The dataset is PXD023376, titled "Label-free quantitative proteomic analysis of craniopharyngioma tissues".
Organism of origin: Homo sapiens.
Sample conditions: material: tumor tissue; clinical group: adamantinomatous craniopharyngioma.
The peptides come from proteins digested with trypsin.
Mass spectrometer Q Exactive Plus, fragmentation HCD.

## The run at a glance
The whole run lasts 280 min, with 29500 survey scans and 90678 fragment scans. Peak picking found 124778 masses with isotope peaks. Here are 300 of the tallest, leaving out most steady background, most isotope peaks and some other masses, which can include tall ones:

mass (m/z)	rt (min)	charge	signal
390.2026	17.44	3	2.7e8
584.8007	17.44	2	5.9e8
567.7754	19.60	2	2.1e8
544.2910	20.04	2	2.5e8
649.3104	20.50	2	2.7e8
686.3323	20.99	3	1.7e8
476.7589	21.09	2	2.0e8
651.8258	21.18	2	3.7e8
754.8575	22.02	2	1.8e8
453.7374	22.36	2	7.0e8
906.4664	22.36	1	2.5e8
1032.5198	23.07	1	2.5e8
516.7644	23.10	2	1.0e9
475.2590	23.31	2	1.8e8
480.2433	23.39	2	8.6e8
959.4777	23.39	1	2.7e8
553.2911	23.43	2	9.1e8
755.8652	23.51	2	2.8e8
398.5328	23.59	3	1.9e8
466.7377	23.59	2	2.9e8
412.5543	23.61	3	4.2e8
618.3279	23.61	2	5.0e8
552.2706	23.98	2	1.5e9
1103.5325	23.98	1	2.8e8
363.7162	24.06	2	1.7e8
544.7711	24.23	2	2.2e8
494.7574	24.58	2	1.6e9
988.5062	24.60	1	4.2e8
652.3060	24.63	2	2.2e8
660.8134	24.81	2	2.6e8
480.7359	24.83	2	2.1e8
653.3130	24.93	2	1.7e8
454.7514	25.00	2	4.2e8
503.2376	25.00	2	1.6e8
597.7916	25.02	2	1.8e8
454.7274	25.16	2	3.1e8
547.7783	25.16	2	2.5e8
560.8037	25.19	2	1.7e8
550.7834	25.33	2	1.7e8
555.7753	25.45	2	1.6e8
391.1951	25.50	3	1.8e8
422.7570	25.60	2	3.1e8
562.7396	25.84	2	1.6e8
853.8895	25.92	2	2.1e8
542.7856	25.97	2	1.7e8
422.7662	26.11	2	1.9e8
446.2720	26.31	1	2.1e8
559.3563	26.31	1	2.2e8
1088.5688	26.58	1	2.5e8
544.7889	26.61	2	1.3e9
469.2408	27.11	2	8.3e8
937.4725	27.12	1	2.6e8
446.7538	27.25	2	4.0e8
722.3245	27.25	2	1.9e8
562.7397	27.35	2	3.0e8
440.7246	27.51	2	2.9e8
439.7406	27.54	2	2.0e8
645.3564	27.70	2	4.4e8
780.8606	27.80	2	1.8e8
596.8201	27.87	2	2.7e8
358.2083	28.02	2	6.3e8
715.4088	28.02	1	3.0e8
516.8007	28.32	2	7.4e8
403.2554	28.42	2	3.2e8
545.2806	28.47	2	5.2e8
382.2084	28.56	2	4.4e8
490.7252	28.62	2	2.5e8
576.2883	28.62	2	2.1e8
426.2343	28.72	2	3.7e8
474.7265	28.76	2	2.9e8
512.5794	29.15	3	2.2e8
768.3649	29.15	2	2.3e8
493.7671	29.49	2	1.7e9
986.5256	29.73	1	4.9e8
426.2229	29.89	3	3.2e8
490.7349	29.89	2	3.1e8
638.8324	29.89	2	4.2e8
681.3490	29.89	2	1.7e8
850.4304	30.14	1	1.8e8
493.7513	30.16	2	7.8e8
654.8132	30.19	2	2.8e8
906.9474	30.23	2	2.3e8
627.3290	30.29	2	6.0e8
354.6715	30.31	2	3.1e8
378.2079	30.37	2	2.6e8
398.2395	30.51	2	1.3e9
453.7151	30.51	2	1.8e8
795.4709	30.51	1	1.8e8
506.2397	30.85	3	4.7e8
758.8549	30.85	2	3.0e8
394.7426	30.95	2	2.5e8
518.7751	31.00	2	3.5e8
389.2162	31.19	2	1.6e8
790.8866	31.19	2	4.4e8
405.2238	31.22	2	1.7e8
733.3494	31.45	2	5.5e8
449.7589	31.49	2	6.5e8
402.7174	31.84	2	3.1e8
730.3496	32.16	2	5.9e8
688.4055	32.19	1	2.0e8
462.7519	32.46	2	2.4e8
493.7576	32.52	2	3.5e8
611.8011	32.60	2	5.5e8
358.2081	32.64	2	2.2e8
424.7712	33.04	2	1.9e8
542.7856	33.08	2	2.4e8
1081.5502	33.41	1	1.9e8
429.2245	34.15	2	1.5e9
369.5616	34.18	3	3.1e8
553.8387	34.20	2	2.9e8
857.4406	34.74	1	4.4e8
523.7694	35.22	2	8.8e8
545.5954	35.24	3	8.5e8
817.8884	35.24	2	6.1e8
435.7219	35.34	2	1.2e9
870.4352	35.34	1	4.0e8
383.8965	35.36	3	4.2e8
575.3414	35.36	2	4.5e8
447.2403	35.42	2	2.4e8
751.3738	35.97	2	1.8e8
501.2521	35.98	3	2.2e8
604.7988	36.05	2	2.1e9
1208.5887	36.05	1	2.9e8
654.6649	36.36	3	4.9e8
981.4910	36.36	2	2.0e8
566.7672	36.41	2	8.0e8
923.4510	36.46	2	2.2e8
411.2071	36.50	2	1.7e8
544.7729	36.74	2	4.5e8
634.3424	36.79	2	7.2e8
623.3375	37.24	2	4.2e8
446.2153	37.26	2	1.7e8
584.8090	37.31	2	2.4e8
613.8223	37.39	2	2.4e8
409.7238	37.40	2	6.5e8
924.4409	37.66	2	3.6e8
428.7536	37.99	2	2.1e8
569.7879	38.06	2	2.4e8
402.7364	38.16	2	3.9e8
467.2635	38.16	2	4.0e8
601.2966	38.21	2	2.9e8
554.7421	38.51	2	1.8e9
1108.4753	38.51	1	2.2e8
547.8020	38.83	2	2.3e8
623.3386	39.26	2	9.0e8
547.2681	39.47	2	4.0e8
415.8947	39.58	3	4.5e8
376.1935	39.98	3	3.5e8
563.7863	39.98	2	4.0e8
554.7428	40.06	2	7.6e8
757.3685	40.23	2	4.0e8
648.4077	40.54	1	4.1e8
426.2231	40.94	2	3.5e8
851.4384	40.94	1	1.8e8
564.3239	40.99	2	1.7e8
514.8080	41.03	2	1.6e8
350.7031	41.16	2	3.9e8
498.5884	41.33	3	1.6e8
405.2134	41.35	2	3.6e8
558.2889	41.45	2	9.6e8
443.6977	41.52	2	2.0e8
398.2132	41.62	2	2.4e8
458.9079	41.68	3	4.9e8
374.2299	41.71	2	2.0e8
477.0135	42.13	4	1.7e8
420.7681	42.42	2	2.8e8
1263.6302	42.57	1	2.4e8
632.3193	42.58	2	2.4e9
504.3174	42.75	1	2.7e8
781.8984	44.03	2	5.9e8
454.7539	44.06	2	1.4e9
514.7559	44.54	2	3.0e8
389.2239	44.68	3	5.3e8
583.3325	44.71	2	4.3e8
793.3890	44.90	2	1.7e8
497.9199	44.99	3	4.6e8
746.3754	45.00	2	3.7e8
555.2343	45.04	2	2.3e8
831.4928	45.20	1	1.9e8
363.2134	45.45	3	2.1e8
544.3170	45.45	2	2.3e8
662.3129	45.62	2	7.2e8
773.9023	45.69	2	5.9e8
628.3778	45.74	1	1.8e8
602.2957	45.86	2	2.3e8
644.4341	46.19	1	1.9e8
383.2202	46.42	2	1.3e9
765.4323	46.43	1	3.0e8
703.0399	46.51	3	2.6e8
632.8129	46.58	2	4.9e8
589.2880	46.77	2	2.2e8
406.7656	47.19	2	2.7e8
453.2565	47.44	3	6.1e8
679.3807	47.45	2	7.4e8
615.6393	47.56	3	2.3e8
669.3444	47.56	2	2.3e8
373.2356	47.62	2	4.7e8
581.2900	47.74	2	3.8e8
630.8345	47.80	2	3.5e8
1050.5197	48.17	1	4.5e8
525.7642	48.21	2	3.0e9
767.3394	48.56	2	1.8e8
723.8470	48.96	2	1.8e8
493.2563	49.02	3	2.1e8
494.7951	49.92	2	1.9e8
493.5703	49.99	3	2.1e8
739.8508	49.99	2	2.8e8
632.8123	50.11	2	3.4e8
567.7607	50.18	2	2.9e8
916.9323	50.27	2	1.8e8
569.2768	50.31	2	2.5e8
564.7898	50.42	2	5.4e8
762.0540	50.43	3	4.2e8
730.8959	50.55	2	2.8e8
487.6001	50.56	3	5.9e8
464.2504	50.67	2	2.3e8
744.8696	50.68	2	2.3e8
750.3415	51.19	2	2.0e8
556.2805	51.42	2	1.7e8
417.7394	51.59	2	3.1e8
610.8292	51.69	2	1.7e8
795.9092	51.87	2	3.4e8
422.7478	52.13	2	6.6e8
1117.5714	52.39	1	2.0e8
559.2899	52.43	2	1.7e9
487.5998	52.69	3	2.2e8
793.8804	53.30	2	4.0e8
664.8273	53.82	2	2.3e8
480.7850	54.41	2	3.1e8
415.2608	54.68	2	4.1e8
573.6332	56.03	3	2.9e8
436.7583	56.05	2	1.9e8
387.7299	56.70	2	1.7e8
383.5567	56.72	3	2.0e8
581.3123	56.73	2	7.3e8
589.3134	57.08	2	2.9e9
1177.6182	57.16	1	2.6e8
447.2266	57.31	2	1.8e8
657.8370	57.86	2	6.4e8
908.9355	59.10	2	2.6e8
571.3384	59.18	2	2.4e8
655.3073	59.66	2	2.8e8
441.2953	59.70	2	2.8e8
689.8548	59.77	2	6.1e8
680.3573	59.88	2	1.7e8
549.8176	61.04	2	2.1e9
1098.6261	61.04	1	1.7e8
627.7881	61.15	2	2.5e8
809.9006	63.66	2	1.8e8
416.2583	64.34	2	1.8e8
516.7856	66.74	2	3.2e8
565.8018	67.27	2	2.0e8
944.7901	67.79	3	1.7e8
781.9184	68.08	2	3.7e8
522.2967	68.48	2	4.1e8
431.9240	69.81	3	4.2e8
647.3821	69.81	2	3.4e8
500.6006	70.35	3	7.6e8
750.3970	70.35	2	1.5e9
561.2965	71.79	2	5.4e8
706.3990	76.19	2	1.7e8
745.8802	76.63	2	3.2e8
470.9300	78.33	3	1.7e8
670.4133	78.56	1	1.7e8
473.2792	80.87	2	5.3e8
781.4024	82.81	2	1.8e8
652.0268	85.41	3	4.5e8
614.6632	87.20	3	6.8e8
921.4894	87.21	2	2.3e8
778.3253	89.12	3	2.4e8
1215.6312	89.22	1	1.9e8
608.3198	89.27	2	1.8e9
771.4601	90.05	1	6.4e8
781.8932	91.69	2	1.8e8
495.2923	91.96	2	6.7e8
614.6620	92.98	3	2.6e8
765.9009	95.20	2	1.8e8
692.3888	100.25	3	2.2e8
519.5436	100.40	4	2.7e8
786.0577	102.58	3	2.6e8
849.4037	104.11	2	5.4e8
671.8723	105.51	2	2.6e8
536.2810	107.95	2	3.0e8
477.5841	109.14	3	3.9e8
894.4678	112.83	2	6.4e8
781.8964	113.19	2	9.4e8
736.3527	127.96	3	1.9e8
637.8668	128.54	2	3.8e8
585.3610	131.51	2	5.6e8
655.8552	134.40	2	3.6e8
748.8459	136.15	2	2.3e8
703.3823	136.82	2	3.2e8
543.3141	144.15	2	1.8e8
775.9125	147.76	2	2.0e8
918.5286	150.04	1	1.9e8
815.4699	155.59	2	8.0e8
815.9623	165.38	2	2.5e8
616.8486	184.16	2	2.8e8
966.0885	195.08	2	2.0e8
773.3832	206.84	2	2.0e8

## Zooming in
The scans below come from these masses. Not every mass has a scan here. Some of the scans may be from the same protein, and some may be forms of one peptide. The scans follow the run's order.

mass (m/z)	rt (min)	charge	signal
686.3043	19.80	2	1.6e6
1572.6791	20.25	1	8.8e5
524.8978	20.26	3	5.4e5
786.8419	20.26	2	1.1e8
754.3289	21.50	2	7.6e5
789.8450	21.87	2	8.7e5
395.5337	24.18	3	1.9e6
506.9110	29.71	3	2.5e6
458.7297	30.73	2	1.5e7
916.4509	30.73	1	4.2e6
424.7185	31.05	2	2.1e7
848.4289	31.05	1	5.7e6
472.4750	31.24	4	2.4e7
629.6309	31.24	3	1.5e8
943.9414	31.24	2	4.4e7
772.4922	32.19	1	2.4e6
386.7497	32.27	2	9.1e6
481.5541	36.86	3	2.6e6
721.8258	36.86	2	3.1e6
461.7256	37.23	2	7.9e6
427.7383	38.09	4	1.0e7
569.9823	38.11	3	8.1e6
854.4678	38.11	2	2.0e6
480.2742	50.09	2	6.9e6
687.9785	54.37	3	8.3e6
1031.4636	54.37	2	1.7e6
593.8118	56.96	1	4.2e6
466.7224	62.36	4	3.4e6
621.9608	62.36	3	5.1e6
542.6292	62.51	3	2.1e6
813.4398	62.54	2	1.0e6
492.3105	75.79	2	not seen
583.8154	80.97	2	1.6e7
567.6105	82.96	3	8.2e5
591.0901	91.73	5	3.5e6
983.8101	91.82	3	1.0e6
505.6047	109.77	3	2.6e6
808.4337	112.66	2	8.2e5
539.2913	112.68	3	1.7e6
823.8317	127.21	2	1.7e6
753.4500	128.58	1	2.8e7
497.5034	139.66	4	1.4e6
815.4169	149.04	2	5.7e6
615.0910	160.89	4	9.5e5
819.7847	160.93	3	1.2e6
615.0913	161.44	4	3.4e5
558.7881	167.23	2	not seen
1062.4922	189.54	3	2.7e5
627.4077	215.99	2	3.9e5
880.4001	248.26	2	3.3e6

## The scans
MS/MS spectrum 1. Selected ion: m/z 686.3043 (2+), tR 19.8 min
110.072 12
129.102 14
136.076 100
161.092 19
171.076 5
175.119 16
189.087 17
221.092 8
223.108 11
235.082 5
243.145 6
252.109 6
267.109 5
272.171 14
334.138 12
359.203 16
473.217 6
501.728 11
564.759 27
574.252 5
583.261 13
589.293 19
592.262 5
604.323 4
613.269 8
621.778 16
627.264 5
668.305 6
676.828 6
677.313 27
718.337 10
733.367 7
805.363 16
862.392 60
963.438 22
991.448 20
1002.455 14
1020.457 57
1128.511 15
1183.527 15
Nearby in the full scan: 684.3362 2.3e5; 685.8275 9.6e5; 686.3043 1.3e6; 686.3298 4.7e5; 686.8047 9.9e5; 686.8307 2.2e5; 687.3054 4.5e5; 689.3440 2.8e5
Proposed peptides:
#1 TSYGTGSETESPR 0.99
Explained peaks: 175.119 y1, 272.171 y2, 359.203 y3, 589.293 y5, 718.337 y6, 805.363 y7, 862.392 y8, 963.438 y9, 1020.457 y10, 1183.527 y11, 592.262 y11 2+, 189.087 b2, 473.217 y9-H2O 2+, 1002.455 y10-H2O, 501.728 y10-H2O 2+, 583.261 y11-H2O 2+, 627.264 y12-NH3 2+, 171.076 b2-H2O, 334.138 b3-H2O, 161.092 a2, 221.092 internal YG, 136.076 Imm-Y

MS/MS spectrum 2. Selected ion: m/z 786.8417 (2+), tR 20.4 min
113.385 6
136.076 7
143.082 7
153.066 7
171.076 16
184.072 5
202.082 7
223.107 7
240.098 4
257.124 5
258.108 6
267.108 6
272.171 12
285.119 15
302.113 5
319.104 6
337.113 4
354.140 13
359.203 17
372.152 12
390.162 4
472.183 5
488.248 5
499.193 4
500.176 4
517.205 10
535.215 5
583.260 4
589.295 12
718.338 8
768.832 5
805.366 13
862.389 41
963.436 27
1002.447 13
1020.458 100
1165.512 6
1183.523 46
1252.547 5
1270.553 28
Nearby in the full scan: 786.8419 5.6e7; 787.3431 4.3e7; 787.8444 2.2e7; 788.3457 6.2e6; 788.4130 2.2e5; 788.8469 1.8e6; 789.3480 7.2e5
Compared with scan 1, this peptide measures about 201.07 Da heavier. Shared peaks include that scan's y3, y5, y6, y7, y8, y9, y10 and y11. Moved by the same mass: scan 1's b2 to 390.162 (b5 here).
Proposed peptides:
#1 GGSTSYGTGSETESPR 0.99
Explained peaks: 272.171 y2, 359.203 y3, 488.248 y4, 589.295 y5, 718.338 y6, 805.366 y7, 862.389 y8, 963.436 y9, 1020.458 y10, 1183.523 y11, 1270.553 y12, 202.082 b3, 390.162 b5, 1002.447 y10-H2O, 1165.512 y11-H2O, 583.260 y11-H2O 2+, 1252.547 y12-H2O, 184.072 b3-H2O, 285.119 b4-H2O, 372.152 b5-H2O, 535.215 b6-H2O, 136.076 Imm-Y

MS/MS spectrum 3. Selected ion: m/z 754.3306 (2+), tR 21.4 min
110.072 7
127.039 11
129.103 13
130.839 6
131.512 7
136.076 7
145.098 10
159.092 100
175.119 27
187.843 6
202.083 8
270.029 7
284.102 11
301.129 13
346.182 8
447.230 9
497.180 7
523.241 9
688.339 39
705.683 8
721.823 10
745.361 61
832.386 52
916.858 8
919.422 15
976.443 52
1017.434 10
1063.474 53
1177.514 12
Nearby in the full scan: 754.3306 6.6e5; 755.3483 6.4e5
Proposed peptides:
#1 GSWNSGSSGPGSTGNR 0.99
Explained peaks: 175.119 y1, 346.182 y3, 447.230 y4, 688.339 y7, 745.361 y8, 832.386 y9, 919.422 y10, 976.443 y11, 1063.474 y12, 1177.514 y13, 523.241 y12-H2O 2+, 202.083 internal NS, 301.129 internal WN, 159.092 Imm-W

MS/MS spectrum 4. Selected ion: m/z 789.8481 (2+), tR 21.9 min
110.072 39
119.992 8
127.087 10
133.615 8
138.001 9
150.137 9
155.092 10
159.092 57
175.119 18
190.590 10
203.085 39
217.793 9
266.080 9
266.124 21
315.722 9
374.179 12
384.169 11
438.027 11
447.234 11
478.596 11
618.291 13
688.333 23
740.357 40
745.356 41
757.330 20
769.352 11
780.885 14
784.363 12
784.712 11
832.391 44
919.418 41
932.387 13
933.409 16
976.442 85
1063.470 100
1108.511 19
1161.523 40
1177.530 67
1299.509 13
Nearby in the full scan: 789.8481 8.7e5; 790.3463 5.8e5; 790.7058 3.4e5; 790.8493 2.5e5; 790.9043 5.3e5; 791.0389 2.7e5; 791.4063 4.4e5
Against scan 3, this peptide measures about 71.04 Da heavier. Recurring here: that scan's y4, y7, y8, y9, y10, y11, y12 and y13.
Proposed peptides:
#1 AGSWNSGSSGPGSTGNR 0.99
Explained peaks: 175.119 y1, 447.234 y4, 688.333 y7, 745.356 y8, 832.391 y9, 919.418 y10, 976.442 y11, 1063.470 y12, 1177.530 y13, 384.169 b4-H2O, 159.092 Imm-W

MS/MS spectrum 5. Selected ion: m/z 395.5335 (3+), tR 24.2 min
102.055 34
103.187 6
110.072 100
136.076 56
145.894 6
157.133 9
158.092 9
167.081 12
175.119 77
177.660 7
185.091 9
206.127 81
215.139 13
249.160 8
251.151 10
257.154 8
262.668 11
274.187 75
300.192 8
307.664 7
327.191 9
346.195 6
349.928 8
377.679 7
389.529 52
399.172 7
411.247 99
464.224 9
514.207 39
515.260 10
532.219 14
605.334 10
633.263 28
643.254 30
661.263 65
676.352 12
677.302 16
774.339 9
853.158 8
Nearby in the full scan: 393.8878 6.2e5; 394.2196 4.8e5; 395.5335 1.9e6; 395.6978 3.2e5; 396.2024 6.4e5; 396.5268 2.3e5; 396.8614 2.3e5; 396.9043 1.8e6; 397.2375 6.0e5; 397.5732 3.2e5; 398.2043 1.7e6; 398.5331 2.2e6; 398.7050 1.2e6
Proposed peptides:
#1 EMRDELHVR 0.99
Explained peaks: 175.119 y1, 274.187 y2, 411.247 y3, 206.127 y3 2+, 262.668 y4 2+, 327.191 y5 2+, 532.219 b4, 661.263 b5, 774.339 b6, 158.092 y1-NH3, 514.207 b4-H2O, 643.254 b5-H2O, 102.055 a1, 633.263 a5, 389.529 precursor-H2O 3+, 251.151 internal LH, 110.072 Imm-H

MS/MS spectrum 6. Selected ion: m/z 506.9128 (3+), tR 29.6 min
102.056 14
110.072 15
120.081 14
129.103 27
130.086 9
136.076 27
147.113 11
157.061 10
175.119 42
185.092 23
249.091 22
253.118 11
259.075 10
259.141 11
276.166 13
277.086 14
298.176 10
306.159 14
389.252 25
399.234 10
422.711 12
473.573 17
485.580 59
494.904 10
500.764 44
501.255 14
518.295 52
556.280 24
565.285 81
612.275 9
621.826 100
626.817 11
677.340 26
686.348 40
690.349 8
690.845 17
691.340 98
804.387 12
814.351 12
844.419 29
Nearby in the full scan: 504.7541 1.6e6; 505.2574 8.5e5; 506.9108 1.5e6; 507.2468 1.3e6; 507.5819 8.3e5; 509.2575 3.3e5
Proposed peptides:
#1 M[+15.9949]ELERPGGN[+0.9840]EITR 0.98
Explained peaks: 175.119 y1, 276.166 y2, 389.252 y3, 518.295 y4, 690.349 y6, 844.419 y8, 422.711 y8 2+, 500.764 y9 2+, 565.285 y10 2+, 621.826 y11 2+, 686.348 y12 2+, 277.086 b2, 259.141 y2-NH3, 556.280 y10-H2O 2+, 677.340 y12-H2O 2+, 259.075 b2-H2O, 249.091 a2, 485.580 precursor-CH4SO 3+, 399.234 internal LER, 102.056 Imm-E

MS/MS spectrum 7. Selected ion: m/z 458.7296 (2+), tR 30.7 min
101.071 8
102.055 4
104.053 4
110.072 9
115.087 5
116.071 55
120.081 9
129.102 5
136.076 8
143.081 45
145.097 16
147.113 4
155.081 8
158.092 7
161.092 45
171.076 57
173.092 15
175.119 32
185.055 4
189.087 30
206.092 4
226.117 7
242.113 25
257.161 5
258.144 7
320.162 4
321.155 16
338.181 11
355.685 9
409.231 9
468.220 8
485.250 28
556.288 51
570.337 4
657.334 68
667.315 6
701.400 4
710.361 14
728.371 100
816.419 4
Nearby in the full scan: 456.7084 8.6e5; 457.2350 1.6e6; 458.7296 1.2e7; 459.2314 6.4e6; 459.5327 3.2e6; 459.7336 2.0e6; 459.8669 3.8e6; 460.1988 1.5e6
Proposed peptides:
#1 STATAFYR 0.99
Explained peaks: 175.119 y1, 338.181 y2, 485.250 y3, 556.288 y4, 657.334 y5, 728.371 y6, 189.087 b2, 158.092 y1-NH3, 321.155 y2-NH3, 468.220 y3-NH3, 320.162 y5-H2O 2+, 710.361 y6-H2O, 355.685 y6-H2O 2+, 171.076 b2-H2O, 242.113 b3-H2O, 161.092 a2, 145.097 internal TA-CO, 155.081 internal TA-H2O, 173.092 internal TA, 120.081 Imm-F, 136.076 Imm-Y

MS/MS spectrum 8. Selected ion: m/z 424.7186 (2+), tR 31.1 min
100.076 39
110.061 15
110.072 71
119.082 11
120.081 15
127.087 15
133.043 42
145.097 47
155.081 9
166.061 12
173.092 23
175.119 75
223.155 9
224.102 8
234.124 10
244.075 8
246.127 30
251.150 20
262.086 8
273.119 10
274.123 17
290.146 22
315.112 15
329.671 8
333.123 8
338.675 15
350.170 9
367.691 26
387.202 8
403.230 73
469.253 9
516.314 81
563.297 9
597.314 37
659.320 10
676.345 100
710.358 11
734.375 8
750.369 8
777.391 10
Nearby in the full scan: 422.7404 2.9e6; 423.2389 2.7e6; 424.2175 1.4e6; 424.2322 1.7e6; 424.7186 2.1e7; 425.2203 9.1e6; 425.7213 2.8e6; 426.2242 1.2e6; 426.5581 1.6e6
Proposed peptides:
#1 ATC[+57.0215]LLDR 0.99
Explained peaks: 175.119 y1, 290.146 y2, 403.230 y3, 516.314 y4, 676.345 y5, 338.675 y5 2+, 777.391 y6, 173.092 b2, 333.123 b3, 273.119 y2-NH3, 659.320 y5-NH3, 329.671 y5-H2O 2+, 155.081 b2-H2O, 315.112 b3-H2O, 145.097 a2, 244.075 internal TC[+57.0215]-H2O, 246.127 internal C[+57.0215]L-CO, 262.086 internal TC[+57.0215], 274.123 internal C[+57.0215]L, 133.043 Imm-C(cam)

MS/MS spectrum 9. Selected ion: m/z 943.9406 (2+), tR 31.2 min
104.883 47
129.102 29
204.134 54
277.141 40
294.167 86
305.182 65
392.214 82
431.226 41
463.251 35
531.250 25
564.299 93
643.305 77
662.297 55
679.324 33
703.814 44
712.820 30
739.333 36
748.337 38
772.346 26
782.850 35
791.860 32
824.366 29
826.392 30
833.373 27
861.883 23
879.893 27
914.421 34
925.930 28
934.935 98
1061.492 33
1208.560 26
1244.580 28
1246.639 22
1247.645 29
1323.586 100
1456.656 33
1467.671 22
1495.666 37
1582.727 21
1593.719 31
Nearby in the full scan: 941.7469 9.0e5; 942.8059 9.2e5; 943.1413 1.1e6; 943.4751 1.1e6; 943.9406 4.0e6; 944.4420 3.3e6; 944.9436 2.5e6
Proposed peptides:
#1 HRHPDEAAFFDTASTGK 0.99
Explained peaks: 204.134 y2, 305.182 y3, 392.214 y4, 463.251 y5, 564.299 y6, 679.324 y7, 826.392 y8, 1244.580 y12, 1456.656 y14, 1593.719 y15, 294.167 b2, 431.226 b3, 643.305 b5, 772.346 b6, 914.421 b8, 1061.492 b9, 531.250 b9 2+, 1208.560 b10, 1323.586 b11, 662.297 b11 2+, 712.820 b12 2+, 1495.666 b13, 748.337 b13 2+, 791.860 b14 2+, 129.102 y1-H2O, 277.141 b2-NH3, 703.814 b12-H2O 2+, 739.333 b13-H2O 2+, 782.850 b14-H2O 2+, 833.373 b15-H2O 2+, 861.883 b16-H2O 2+, 1467.671 a13, 934.935 precursor-H2O 2+

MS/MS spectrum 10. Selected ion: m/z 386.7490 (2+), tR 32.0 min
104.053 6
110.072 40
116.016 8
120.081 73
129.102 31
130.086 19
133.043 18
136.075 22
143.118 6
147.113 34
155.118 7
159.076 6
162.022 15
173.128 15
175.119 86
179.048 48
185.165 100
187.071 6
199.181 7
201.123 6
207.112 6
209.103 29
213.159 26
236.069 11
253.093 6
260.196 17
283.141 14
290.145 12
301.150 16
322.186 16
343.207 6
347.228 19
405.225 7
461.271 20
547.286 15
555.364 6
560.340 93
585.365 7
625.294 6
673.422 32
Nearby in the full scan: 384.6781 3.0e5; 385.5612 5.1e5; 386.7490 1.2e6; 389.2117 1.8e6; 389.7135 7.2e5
Proposed peptides:
#1 VIVNSLK 0.98
Explained peaks: 147.113 y1, 260.196 y2, 347.228 y3, 461.271 y4, 560.340 y5, 673.422 y6, 213.159 b2, 129.102 y1-H2O, 130.086 y1-NH3, 185.165 a2, 283.141 internal VNS-H2O, 301.150 internal VNS

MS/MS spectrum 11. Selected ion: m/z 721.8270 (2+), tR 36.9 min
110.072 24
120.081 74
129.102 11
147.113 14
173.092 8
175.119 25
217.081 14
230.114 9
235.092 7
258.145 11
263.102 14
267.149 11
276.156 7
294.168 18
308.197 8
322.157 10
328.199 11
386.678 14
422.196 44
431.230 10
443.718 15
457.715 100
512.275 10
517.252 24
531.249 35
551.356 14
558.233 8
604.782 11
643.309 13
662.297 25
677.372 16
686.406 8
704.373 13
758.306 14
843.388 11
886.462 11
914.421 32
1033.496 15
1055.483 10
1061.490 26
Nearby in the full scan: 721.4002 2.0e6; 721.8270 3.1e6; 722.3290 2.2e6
Compared with scan 9, this peptide measures about 444.23 Da lighter. Shared peaks include that scan's b2, b3, b5, b8, b9, b9 2+ and b11 2+. Moved by the same mass: that scan's y7 to 235.092 (y2 here).
Proposed peptides:
#1 HRHPDEAAFFDT 0.99
Explained peaks: 235.092 y2, 294.168 b2, 431.230 b3, 643.309 b5, 386.678 b6 2+, 843.388 b7, 422.196 b7 2+, 914.421 b8, 457.715 b8 2+, 1061.490 b9, 531.249 b9 2+, 604.782 b10 2+, 662.297 b11 2+, 217.081 y2-H2O, 276.156 b2-H2O, 1033.496 a9, 263.102 internal FD, 110.072 Imm-H, 120.081 Imm-F

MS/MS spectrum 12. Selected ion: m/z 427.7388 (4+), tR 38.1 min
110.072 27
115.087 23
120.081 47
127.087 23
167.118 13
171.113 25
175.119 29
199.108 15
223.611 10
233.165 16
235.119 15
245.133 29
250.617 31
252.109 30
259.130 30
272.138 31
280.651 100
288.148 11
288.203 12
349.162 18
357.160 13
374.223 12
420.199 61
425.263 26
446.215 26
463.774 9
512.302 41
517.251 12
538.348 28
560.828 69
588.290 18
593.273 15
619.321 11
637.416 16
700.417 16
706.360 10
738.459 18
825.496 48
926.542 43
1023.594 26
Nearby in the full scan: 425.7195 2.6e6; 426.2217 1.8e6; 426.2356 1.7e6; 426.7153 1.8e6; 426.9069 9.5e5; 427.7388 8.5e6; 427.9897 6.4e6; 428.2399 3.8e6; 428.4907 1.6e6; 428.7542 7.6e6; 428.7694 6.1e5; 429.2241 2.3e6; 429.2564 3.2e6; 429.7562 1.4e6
Proposed peptides:
#1 GDSRSAGVPSRVIHIR at M+1 0.90
Explained peaks: 175.119 y1, 288.203 y2, 425.263 y3, 538.348 y4, 637.416 y5, 512.302 y14 3+, 357.160 b8-NH3 2+, 110.072 Imm-H

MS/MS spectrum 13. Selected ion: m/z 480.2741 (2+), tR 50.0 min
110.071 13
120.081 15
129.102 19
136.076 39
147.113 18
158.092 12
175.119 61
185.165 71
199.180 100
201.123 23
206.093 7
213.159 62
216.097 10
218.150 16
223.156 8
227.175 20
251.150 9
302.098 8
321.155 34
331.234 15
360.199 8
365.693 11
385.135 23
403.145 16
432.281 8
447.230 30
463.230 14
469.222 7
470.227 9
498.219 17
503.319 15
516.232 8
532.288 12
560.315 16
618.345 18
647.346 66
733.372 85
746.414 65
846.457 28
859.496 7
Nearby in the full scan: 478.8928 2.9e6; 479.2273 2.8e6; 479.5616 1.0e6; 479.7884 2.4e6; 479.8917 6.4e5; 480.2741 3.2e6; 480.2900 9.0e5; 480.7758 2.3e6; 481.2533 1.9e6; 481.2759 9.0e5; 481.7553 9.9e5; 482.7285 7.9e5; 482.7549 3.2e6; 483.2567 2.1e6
Proposed peptides:
#1 LLDDATLAK 0.99
Explained peaks: 147.113 y1, 218.150 y2, 331.234 y3, 432.281 y4, 503.319 y5, 618.345 y6, 733.372 y7, 846.457 y8, 227.175 b2, 129.102 y1-H2O, 201.123 y2-NH3, 199.180 a2, 302.098 internal DDA, 403.145 internal DDAT

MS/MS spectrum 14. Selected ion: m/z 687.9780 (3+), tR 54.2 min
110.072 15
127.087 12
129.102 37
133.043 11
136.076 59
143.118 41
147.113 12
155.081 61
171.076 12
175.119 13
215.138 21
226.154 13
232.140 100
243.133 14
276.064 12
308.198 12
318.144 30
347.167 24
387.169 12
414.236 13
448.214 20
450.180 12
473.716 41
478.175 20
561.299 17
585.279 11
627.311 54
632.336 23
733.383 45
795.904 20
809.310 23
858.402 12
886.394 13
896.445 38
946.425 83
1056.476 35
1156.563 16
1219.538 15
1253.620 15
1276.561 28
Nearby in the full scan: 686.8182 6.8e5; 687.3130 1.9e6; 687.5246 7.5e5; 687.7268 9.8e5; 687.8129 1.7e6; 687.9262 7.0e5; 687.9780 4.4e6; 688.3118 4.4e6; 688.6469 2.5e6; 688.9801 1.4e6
Proposed peptides:
#1 IEQC[+57.0215]DYPPLPGEHYSEK 0.90
Explained peaks: 147.113 y1, 946.425 y8, 473.716 y8 2+, 1156.563 y10, 1253.620 y11, 627.311 y11 2+, 243.133 b2, 809.310 b6, 129.102 y1-H2O, 215.138 a2, 308.198 internal PPL, 110.072 Imm-H, 133.043 Imm-C(cam), 136.076 Imm-Y

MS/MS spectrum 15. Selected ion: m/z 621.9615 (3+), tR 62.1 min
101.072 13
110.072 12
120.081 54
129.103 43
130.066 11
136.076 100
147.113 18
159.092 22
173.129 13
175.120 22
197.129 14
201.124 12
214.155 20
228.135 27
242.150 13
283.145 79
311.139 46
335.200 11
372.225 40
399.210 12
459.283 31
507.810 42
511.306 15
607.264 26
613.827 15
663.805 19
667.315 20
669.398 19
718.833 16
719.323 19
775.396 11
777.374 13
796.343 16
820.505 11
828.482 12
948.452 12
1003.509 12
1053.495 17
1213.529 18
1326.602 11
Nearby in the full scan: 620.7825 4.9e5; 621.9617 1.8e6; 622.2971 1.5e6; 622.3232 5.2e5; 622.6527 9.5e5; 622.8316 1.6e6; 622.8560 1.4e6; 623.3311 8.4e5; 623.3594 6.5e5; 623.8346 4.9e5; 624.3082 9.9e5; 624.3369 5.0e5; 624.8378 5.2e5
Proposed peptides:
#1 YFVQLC[+57.0215]SAVEHMHSR 0.99
Explained peaks: 175.120 y1, 399.210 y3, 667.315 y5, 796.343 y6, 1053.495 y9, 1213.529 y10, 607.264 y10 2+, 1326.602 y11, 663.805 y11 2+, 777.374 y13 2+, 311.139 b2, 948.452 y8-H2O, 718.833 y12-H2O 2+, 719.323 y12-NH3 2+, 283.145 a2, 214.155 internal QL-CO, 228.135 internal VQ, 242.150 internal QL, 101.072 Imm-Q, 110.072 Imm-H, 120.081 Imm-F, 136.076 Imm-Y

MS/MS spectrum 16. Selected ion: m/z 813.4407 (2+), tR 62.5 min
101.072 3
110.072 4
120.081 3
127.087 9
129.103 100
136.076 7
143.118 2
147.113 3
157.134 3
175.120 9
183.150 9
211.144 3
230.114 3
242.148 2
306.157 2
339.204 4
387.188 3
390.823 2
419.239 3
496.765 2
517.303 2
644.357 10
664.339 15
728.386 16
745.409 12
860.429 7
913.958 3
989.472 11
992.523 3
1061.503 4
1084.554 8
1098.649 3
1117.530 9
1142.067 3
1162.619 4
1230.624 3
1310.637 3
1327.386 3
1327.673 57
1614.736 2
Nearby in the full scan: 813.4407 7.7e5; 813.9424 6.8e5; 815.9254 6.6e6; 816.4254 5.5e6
Proposed peptides:
#1 GLKPLQEDTPQLMR 0.99
Explained peaks: 175.120 y1, 306.157 y2, 419.239 y3, 644.357 y5, 745.409 y6, 860.429 y7, 989.472 y8, 1117.530 y9, 1230.624 y10, 1327.673 y11, 664.339 y11 2+, 728.386 y12 2+, 1310.637 y11-NH3, 143.118 a2, 183.150 internal PL-CO, 211.144 internal PL, 242.148 internal LQ, 339.204 internal PLQ, 101.072 Imm-Q

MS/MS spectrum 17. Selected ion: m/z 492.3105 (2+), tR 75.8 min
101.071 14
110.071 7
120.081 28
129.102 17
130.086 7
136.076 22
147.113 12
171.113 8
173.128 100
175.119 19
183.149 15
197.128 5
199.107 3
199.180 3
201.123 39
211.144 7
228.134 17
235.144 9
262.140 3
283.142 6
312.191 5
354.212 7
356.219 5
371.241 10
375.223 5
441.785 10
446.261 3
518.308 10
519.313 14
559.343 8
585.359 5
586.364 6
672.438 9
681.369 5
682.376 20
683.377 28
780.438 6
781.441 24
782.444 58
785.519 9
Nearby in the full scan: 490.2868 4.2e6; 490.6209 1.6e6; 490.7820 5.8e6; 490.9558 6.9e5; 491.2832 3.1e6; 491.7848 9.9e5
Proposed peptides:
#1 TPLILAVEK 0.90
Explained peaks: 147.113 y1, 375.223 y3, 446.261 y4, 559.343 y5, 785.519 y7, 441.785 y8 2+, 199.107 b2, 312.191 b3, 129.102 y1-H2O, 130.086 y1-NH3, 171.113 a2

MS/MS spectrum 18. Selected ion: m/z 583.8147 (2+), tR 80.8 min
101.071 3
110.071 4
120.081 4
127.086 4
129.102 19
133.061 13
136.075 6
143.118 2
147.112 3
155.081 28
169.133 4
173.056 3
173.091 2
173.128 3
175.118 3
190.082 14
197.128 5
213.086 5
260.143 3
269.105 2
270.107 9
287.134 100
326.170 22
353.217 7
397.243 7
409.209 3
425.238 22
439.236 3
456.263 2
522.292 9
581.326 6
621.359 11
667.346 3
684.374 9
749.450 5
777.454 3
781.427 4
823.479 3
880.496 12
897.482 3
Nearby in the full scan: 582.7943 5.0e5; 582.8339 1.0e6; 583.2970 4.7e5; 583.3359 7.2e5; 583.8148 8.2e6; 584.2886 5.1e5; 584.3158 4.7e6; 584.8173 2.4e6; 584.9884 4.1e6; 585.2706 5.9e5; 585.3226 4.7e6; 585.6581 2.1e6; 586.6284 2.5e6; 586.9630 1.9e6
Proposed peptides:
#1 MKPVPDLVPGN 0.99
Explained peaks: 133.061 y1, 190.082 y2, 287.134 y3, 260.143 b2, 456.263 b4, 781.427 b7, 880.496 b8, 173.056 y2-NH3, 270.107 y3-NH3, 439.236 b4-NH3, 127.086 internal PG-CO, 155.081 internal PG, 169.133 internal PV-CO, 197.128 internal PV, 213.086 internal PD, 326.170 internal PDL, 409.209 internal PVPD, 425.238 internal VPDL, 522.292 internal PVPDL, 621.359 internal PVPDLV

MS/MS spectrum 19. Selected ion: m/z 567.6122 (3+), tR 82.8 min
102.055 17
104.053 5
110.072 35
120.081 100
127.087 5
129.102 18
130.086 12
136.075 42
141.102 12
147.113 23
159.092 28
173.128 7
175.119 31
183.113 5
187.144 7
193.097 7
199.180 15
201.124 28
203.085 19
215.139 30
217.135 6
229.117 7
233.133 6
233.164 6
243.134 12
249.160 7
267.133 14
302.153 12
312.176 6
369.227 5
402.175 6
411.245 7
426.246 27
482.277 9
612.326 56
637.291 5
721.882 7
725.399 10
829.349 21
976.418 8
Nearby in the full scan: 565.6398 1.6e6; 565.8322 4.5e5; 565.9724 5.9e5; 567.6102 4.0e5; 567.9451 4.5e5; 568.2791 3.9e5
Proposed peptides:
#1 HYTPSENFIWGPPR 0.99
Explained peaks: 175.119 y1, 369.227 y3, 426.246 y4, 612.326 y5, 402.175 b3, 829.349 b7, 976.418 b8, 102.055 Imm-E, 110.072 Imm-H, 120.081 Imm-F, 136.075 Imm-Y, 159.092 Imm-W

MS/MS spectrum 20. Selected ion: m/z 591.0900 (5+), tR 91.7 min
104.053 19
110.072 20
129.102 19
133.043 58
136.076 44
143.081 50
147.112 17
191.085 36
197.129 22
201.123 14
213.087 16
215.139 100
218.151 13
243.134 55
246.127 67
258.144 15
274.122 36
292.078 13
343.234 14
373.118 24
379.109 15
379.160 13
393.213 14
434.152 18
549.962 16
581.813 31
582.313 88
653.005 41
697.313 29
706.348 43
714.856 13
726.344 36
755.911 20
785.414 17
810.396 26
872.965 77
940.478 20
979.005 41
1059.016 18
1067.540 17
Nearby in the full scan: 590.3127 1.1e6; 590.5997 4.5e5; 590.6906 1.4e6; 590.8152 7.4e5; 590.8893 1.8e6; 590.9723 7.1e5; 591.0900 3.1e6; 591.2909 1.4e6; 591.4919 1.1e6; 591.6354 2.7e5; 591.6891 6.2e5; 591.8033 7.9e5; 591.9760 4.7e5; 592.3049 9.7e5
Proposed peptides:
#1 ELVSMC[+57.0215]IC[+57.0215]PDPHQRPDIGYVHQVAK at M+2 0.90
Explained peaks: 147.112 y1, 218.151 y2, 755.911 y13 2+, 549.962 y14 3+, 872.965 y15 2+, 582.313 y15 3+, 979.005 y17 2+, 653.005 y17 3+, 1059.016 y18 2+, 706.348 y18 3+, 243.134 b2, 129.102 y1-H2O, 201.123 y2-NH3, 215.139 a2, 213.087 internal PD, 246.127 internal C[+57.0215]I-CO, 274.122 internal C[+57.0215]I, 292.078 internal MC[+57.0215], 373.118 internal C[+57.0215]PD, 379.109 internal SMC[+57.0215], 434.152 internal C[+57.0215]IC[+57.0215], 104.053 Imm-M, 110.072 Imm-H, 133.043 Imm-C(cam), 136.076 Imm-Y

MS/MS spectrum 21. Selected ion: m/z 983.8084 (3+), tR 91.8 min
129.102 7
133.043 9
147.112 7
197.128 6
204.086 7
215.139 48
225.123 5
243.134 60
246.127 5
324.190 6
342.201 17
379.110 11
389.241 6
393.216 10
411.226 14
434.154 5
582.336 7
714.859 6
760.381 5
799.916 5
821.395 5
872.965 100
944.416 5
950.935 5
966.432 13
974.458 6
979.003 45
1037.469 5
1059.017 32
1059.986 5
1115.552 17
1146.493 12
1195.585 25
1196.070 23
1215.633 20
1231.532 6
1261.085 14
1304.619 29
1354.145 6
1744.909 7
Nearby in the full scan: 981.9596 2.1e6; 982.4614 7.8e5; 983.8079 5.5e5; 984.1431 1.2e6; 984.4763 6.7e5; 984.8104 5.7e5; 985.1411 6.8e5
Proposed peptides:
#1 ELVSMC[+57.0215]IC[+57.0215]PDPHQRPDIGYVHQVAK 0.90
Explained peaks: 147.112 y1, 582.336 y5, 1744.909 y15, 872.965 y15 2+, 979.003 y17 2+, 1059.017 y18 2+, 1115.552 y19 2+, 1195.585 y20 2+, 1261.085 y21 2+, 1304.619 y22 2+, 1354.145 y23 2+, 243.134 b2, 342.201 b3, 129.102 y1-H2O, 225.123 b2-H2O, 324.190 b3-H2O, 411.226 b4-H2O, 215.139 a2, 379.110 internal SMC[+57.0215], 434.154 internal C[+57.0215]IC[+57.0215], 133.043 Imm-C(cam)

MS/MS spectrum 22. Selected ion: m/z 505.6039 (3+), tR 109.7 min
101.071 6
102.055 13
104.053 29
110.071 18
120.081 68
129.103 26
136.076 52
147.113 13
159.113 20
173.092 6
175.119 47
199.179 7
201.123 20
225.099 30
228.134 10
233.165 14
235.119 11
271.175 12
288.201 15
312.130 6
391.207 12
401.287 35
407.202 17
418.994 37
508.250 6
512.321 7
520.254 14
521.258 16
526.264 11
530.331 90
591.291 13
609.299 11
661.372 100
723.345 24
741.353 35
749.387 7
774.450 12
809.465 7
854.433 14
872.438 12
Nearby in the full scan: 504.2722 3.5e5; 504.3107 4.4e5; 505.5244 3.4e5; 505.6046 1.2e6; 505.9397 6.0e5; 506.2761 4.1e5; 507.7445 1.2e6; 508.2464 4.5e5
Proposed peptides:
#1 SHSLTTNIMEILR 0.99
Explained peaks: 175.119 y1, 288.201 y2, 401.287 y3, 530.331 y4, 661.372 y5, 774.450 y6, 225.099 b2, 312.130 b3, 526.264 b5, 741.353 b7, 854.433 b8, 271.175 y2-NH3, 512.321 y4-H2O, 407.202 b4-H2O, 508.250 b5-H2O, 609.299 b6-H2O, 723.345 b7-H2O, 201.123 internal SL, 228.134 internal NI, 102.055 Imm-E, 104.053 Imm-M, 110.071 Imm-H

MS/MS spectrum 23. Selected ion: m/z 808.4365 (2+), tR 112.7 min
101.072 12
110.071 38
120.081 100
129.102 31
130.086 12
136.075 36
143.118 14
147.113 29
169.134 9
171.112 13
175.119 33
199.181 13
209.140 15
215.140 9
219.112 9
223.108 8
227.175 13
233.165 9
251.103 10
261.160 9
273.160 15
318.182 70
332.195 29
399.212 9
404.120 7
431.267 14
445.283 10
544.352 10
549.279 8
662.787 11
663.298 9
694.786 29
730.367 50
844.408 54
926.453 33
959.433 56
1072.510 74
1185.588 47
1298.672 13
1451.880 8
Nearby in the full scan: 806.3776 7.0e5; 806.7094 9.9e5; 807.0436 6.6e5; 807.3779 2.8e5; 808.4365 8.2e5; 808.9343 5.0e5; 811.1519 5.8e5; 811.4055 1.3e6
Proposed peptides:
#1 VAFLLLDNPAYHSR 0.99
Explained peaks: 175.119 y1, 399.212 y3, 730.367 y6, 844.408 y7, 959.433 y8, 1072.510 y9, 1185.588 y10, 1298.672 y11, 171.112 b2, 318.182 b3, 431.267 b4, 544.352 b5, 143.118 a2, 199.181 internal LL-CO, 219.112 internal AF, 227.175 internal LL, 233.165 internal FL-CO, 261.160 internal FL, 332.195 internal AFL, 445.283 internal AFLL, 110.071 Imm-H, 120.081 Imm-F, 136.075 Imm-Y

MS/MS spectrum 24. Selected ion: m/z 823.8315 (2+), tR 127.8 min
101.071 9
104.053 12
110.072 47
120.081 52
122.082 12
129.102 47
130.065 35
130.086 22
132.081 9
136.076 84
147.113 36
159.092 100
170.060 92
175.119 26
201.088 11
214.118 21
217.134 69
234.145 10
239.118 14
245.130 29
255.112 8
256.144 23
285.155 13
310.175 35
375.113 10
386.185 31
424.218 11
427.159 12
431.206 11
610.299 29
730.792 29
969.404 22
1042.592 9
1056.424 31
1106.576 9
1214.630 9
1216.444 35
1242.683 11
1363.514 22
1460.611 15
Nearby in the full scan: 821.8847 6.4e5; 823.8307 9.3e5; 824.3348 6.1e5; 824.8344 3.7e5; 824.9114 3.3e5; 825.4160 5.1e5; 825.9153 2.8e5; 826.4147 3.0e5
Proposed peptides:
#1 WPFC[+57.0215]SDEDWNYK 0.99
Explained peaks: 147.113 y1, 310.175 y2, 424.218 y3, 610.299 y4, 969.404 y7, 1056.424 y8, 1216.444 y9, 1363.514 y10, 730.792 y11 2+, 431.206 b3, 129.102 y1-H2O, 130.086 y1-NH3, 256.144 a2, 217.134 internal PF-CO, 245.130 internal PF, 120.081 Imm-F, 136.076 Imm-Y, 159.092 Imm-W

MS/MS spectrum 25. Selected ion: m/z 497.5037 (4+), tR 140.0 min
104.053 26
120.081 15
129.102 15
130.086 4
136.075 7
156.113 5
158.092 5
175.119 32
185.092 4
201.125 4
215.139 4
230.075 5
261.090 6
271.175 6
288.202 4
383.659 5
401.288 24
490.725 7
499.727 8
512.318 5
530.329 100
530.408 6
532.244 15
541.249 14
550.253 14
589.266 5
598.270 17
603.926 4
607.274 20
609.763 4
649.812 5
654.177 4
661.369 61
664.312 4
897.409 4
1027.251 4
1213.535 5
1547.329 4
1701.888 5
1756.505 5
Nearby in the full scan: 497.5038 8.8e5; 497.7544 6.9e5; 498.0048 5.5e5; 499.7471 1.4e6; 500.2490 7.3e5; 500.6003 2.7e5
Compared with scan 22, this peptide measures about 472.20 Da heavier. Recurring here: that scan's y1, y2, y3, y4 and y5. Moved by the same mass: scan 22's b7 to 1213.535 (b11 here).
Proposed peptides:
#1 N[+0.9840]NKDSHSLTTNIMEILR 0.65
#2 NN[+0.9840]KDSHSLTTNIMEILR 0.30
Same sequence; the site is what is uncertain.
Explained peaks (first sequence): 175.119 y1, 288.202 y2, 401.288 y3, 530.329 y4, 661.369 y5, 230.075 b2, 897.409 b8, 499.727 b9 2+, 550.253 b10 2+, 1213.535 b11, 607.274 b11 2+, 158.092 y1-NH3, 271.175 y2-NH3, 512.318 y4-H2O, 383.659 b7-H2O 2+, 490.725 b9-H2O 2+, 541.249 b10-H2O 2+, 598.270 b11-H2O 2+, 215.139 internal LT, 261.090 internal ME, 104.053 Imm-M

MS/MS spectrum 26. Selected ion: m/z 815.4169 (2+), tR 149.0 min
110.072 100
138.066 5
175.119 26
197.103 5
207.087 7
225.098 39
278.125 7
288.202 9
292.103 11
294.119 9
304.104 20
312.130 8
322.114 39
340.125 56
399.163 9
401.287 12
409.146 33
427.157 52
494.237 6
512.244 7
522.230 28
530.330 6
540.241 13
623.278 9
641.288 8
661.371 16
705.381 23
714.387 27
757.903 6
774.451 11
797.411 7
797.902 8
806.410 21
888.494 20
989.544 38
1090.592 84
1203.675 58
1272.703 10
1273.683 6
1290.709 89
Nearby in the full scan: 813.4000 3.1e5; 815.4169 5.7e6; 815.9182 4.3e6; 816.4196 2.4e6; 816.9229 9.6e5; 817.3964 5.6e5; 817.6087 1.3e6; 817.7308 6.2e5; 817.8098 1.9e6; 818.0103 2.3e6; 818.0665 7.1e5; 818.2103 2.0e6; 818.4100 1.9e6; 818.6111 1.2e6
Relative to scan 22, the neutral mass is about 115.03 Da heavier. The peaks in common include that scan's y1, y2, y3, y4, y5 and y6. Shifted by that mass: scan 22's b2 to 340.125 (b3 here), b3 to 427.157 (b4 here), b5 to 641.288 (b6 here).
Proposed peptides:
#1 DSHSLTTNIMEILR 0.99
Explained peaks: 175.119 y1, 288.202 y2, 401.287 y3, 530.330 y4, 661.371 y5, 774.451 y6, 888.494 y7, 989.544 y8, 1090.592 y9, 1203.675 y10, 1290.709 y11, 714.387 y12 2+, 757.903 y13 2+, 340.125 b3, 427.157 b4, 540.241 b5, 641.288 b6, 1272.703 y11-H2O, 1273.683 y11-NH3, 705.381 y12-H2O 2+, 322.114 b3-H2O, 409.146 b4-H2O, 522.230 b5-H2O, 623.278 b6-H2O, 312.130 a3, 399.163 a4, 512.244 a5, 806.410 precursor-H2O 2+, 197.103 internal SH-CO, 207.087 internal SH-H2O, 225.098 internal SH, 110.072 Imm-H

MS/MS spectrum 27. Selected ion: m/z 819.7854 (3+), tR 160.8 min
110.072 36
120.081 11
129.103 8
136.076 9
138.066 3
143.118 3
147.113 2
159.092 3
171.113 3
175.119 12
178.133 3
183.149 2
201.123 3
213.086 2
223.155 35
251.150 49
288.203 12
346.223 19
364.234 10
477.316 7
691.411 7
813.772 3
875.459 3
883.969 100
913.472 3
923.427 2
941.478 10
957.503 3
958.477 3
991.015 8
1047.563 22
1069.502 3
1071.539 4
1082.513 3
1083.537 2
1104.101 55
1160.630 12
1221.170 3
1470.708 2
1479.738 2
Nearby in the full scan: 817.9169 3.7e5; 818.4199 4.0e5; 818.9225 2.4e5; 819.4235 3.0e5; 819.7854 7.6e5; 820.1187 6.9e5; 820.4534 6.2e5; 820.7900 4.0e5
Proposed peptides:
#1 HLILVDPWGFPLRPTNPSEIR 0.90
Explained peaks: 175.119 y1, 288.203 y2, 913.472 y8, 883.969 y15 2+, 941.478 y16 2+, 991.015 y17 2+, 1047.563 y18 2+, 1104.101 y19 2+, 251.150 b2, 364.234 b3, 477.316 b4, 691.411 b6, 875.459 y15-NH3 2+, 346.223 b3-H2O, 223.155 a2, 213.086 internal DP, 110.072 Imm-H, 120.081 Imm-F, 159.092 Imm-W

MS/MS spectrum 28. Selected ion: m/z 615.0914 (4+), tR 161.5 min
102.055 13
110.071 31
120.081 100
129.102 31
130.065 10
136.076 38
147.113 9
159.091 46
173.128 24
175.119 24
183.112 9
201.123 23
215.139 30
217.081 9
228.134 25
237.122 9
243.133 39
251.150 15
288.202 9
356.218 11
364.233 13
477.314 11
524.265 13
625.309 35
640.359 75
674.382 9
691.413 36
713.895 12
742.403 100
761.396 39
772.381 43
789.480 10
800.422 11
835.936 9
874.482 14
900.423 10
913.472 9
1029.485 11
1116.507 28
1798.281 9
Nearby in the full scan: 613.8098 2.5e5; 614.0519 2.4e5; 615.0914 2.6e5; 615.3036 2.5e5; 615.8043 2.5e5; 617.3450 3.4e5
The same neutral mass as scan 27, at another charge. Shared peaks include that scan's b2, b3, b4, b6, y1, y2 and y8.
Proposed peptides:
#1 HLILVDPWGFPLRPTNPSEIR 0.99
Explained peaks: 175.119 y1, 288.202 y2, 913.472 y8, 640.359 y11 2+, 713.895 y12 2+, 742.403 y13 2+, 251.150 b2, 364.233 b3, 477.314 b4, 691.413 b6, 215.139 internal EI-CO, 217.081 internal SE, 243.133 internal EI, 102.055 Imm-E, 110.071 Imm-H, 120.081 Imm-F, 159.091 Imm-W

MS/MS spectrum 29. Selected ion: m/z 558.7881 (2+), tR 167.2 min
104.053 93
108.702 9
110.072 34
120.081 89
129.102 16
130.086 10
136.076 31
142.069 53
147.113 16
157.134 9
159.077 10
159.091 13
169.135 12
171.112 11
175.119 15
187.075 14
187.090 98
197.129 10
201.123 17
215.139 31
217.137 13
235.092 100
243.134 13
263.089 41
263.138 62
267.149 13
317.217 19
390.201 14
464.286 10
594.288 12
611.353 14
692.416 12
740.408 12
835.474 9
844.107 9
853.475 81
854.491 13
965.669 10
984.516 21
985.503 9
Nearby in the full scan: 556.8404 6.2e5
Proposed peptides:
#1 MMLEFFGIK at M+1 0.99
Explained peaks: 147.113 y1, 317.217 y3, 464.286 y4, 611.353 y5, 740.408 y6, 853.475 y7, 984.516 y8, 263.089 b2, 129.102 y1-H2O, 130.086 y1-NH3, 835.474 y7-H2O, 235.092 a2, 171.112 internal GI, 215.139 internal LE-CO, 243.134 internal LE, 390.201 internal LEF, 104.053 Imm-M, 120.081 Imm-F

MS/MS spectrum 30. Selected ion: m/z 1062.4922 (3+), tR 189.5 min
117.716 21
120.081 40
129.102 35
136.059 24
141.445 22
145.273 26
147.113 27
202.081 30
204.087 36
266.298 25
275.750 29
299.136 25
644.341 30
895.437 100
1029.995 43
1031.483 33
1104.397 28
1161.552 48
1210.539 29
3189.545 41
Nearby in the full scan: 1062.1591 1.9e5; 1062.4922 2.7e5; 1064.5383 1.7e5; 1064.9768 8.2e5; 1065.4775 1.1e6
Proposed peptides: no peptide assigned

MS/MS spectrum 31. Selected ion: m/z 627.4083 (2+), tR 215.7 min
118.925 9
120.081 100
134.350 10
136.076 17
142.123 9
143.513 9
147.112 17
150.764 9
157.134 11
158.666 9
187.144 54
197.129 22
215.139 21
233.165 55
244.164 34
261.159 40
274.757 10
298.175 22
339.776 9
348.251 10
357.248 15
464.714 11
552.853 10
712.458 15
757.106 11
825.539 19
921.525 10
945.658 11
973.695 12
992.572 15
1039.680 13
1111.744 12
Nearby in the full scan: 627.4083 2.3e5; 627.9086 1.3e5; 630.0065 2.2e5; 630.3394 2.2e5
Proposed peptides:
#1 LTTLIELLLPK 0.99
Explained peaks: 147.112 y1, 244.164 y2, 357.248 y3, 712.458 y6, 825.539 y7, 1039.680 y9, 215.139 b2, 197.129 b2-H2O, 298.175 b3-H2O, 187.144 a2

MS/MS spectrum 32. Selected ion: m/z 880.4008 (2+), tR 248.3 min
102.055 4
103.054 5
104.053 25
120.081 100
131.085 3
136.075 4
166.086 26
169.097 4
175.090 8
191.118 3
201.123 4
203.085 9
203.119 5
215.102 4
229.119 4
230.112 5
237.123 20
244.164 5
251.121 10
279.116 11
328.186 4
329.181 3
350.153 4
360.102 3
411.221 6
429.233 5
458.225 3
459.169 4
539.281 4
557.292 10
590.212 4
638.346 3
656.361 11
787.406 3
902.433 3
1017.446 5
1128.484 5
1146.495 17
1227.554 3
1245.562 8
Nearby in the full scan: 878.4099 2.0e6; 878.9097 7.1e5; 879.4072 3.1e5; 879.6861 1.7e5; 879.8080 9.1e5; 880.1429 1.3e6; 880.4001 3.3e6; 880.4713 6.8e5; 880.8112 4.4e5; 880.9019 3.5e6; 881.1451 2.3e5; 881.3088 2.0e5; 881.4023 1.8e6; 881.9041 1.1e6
Proposed peptides:
#1 VDLTQVMDDEVFMAF 0.99
Explained peaks: 166.086 y1, 237.123 y2, 215.102 b2, 328.186 b3, 429.233 b4, 557.292 b5, 656.361 b6, 787.406 b7, 902.433 b8, 1017.446 b9, 1146.495 b10, 1245.562 b11, 350.153 y3-H2O, 411.221 b4-H2O, 539.281 b5-H2O, 638.346 b6-H2O, 1128.484 b10-H2O, 1227.554 b11-H2O, 175.090 internal MA-CO, 201.123 internal DL-CO, 203.085 internal MA, 229.119 internal DL, 230.112 internal TQ, 251.121 internal FM-CO, 279.116 internal FM, 329.181 internal TQV, 360.102 internal DDE, 458.225 internal DLTQ, 459.169 internal DDEV, 102.055 Imm-E, 104.053 Imm-M, 120.081 Imm-F

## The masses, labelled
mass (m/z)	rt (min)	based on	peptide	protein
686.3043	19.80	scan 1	TSYGTGSETESPR	FGA
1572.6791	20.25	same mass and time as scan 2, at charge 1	GGSTSYGTGSETESPR	FGA
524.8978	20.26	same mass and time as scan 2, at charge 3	GGSTSYGTGSETESPR	FGA
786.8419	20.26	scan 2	GGSTSYGTGSETESPR	FGA
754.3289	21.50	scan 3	GSWNSGSSGPGSTGNR	FGA
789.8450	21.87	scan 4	AGSWNSGSSGPGSTGNR	FGA
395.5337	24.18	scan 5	EMRDELHVR	UFL1
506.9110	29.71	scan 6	M[+15.9949]ELERPGGN[+0.9840]EITR	FGA
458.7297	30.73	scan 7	STATAFYR	MGST1
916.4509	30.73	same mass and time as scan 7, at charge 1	STATAFYR	MGST1
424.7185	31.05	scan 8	ATC[+57.0215]LLDR	NEK6
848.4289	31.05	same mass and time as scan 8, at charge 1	ATC[+57.0215]LLDR	NEK6
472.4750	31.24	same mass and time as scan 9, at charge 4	HRHPDEAAFFDTASTGK	FGA
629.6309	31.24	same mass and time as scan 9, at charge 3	HRHPDEAAFFDTASTGK	FGA
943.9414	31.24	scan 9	HRHPDEAAFFDTASTGK	FGA
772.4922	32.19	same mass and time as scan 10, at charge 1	VIVNSLK	ASAH1
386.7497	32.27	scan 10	VIVNSLK	ASAH1
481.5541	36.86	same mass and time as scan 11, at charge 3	HRHPDEAAFFDT	FGA
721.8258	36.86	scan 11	HRHPDEAAFFDT	FGA
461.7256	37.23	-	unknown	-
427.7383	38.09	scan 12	GDSRSAGVPSRVIHIR at M+1	PTBP1
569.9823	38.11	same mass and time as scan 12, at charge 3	GDSRSAGVPSRVIHIR at M+1	PTBP1
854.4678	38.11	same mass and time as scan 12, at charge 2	GDSRSAGVPSRVIHIR at M+1	PTBP1
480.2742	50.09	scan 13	LLDDATLAK	KRT38 (or a close relative)
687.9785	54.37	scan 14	IEQC[+57.0215]DYPPLPGEHYSEK	NEK6
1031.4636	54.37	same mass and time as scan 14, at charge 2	IEQC[+57.0215]DYPPLPGEHYSEK	NEK6
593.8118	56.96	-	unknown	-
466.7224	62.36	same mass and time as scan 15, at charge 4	YFVQLC[+57.0215]SAVEHMHSR	NEK6
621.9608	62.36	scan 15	YFVQLC[+57.0215]SAVEHMHSR	NEK6
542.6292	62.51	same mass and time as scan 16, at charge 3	GLKPLQEDTPQLMR	RASSF2
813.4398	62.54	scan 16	GLKPLQEDTPQLMR	RASSF2
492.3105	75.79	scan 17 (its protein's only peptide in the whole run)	TPLILAVEK	RNASEL (rests on one peptide)
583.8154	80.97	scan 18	MKPVPDLVPGN	FGA
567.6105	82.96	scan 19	HYTPSENFIWGPPR	OGFRL1
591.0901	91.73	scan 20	ELVSMC[+57.0215]IC[+57.0215]PDPHQRPDIGYVHQVAK at M+2	NEK6
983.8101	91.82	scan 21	ELVSMC[+57.0215]IC[+57.0215]PDPHQRPDIGYVHQVAK	NEK6
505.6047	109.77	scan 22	SHSLTTNIMEILR	FGA
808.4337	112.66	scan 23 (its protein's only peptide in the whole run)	VAFLLLDNPAYHSR	IFT70B (or a close relative) (rests on one peptide)
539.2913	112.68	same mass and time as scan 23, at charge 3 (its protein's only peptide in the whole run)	VAFLLLDNPAYHSR	IFT70B (or a close relative) (rests on one peptide)
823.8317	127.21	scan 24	WPFC[+57.0215]SDEDWNYK	FGA
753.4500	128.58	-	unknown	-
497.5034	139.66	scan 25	N[+0.9840]NKDSHSLTTNIMEILR (site uncertain)	FGA
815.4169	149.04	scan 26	DSHSLTTNIMEILR	FGA
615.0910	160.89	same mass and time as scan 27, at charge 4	HLILVDPWGFPLRPTNPSEIR	ABHD4
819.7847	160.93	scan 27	HLILVDPWGFPLRPTNPSEIR	ABHD4
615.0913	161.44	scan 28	HLILVDPWGFPLRPTNPSEIR	ABHD4
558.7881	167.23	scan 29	MMLEFFGIK at M+1	OGFRL1
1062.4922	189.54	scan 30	unknown	-
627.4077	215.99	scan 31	LTTLIELLLPK	STAT2
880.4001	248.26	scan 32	VDLTQVMDDEVFMAF	MGST1

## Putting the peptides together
- Scans 1, 2, 3, 4, 6, 9, 11, 18, 22, 24, 25 and 26: 12 peptides of Fibrinogen alpha chain (FGA, P02671). These scans cover residues 52-63, 98-114, 226-236, 259-287, 292-308 and 511-527 of its 866 residues.
- Scans 7 and 32: 2 peptides of Microsomal glutathione S-transferase 1 (MGST1, P10620). These scans cover residues 2-16 and 31-38 of its 155 residues.
- Scans 8, 14, 15, 20 and 21: 4 peptides of Serine/threonine-protein kinase Nek6 (NEK6, Q9HC98). These scans cover residues 62-68, 152-166, 261-277 and 280-304 of its 313 residues.
- Scans 19 and 29: 2 peptides of Opioid growth factor receptor-like protein 1 (OGFRL1, Q5TC84). These scans cover residues 200-208 and 303-316 of its 451 residues.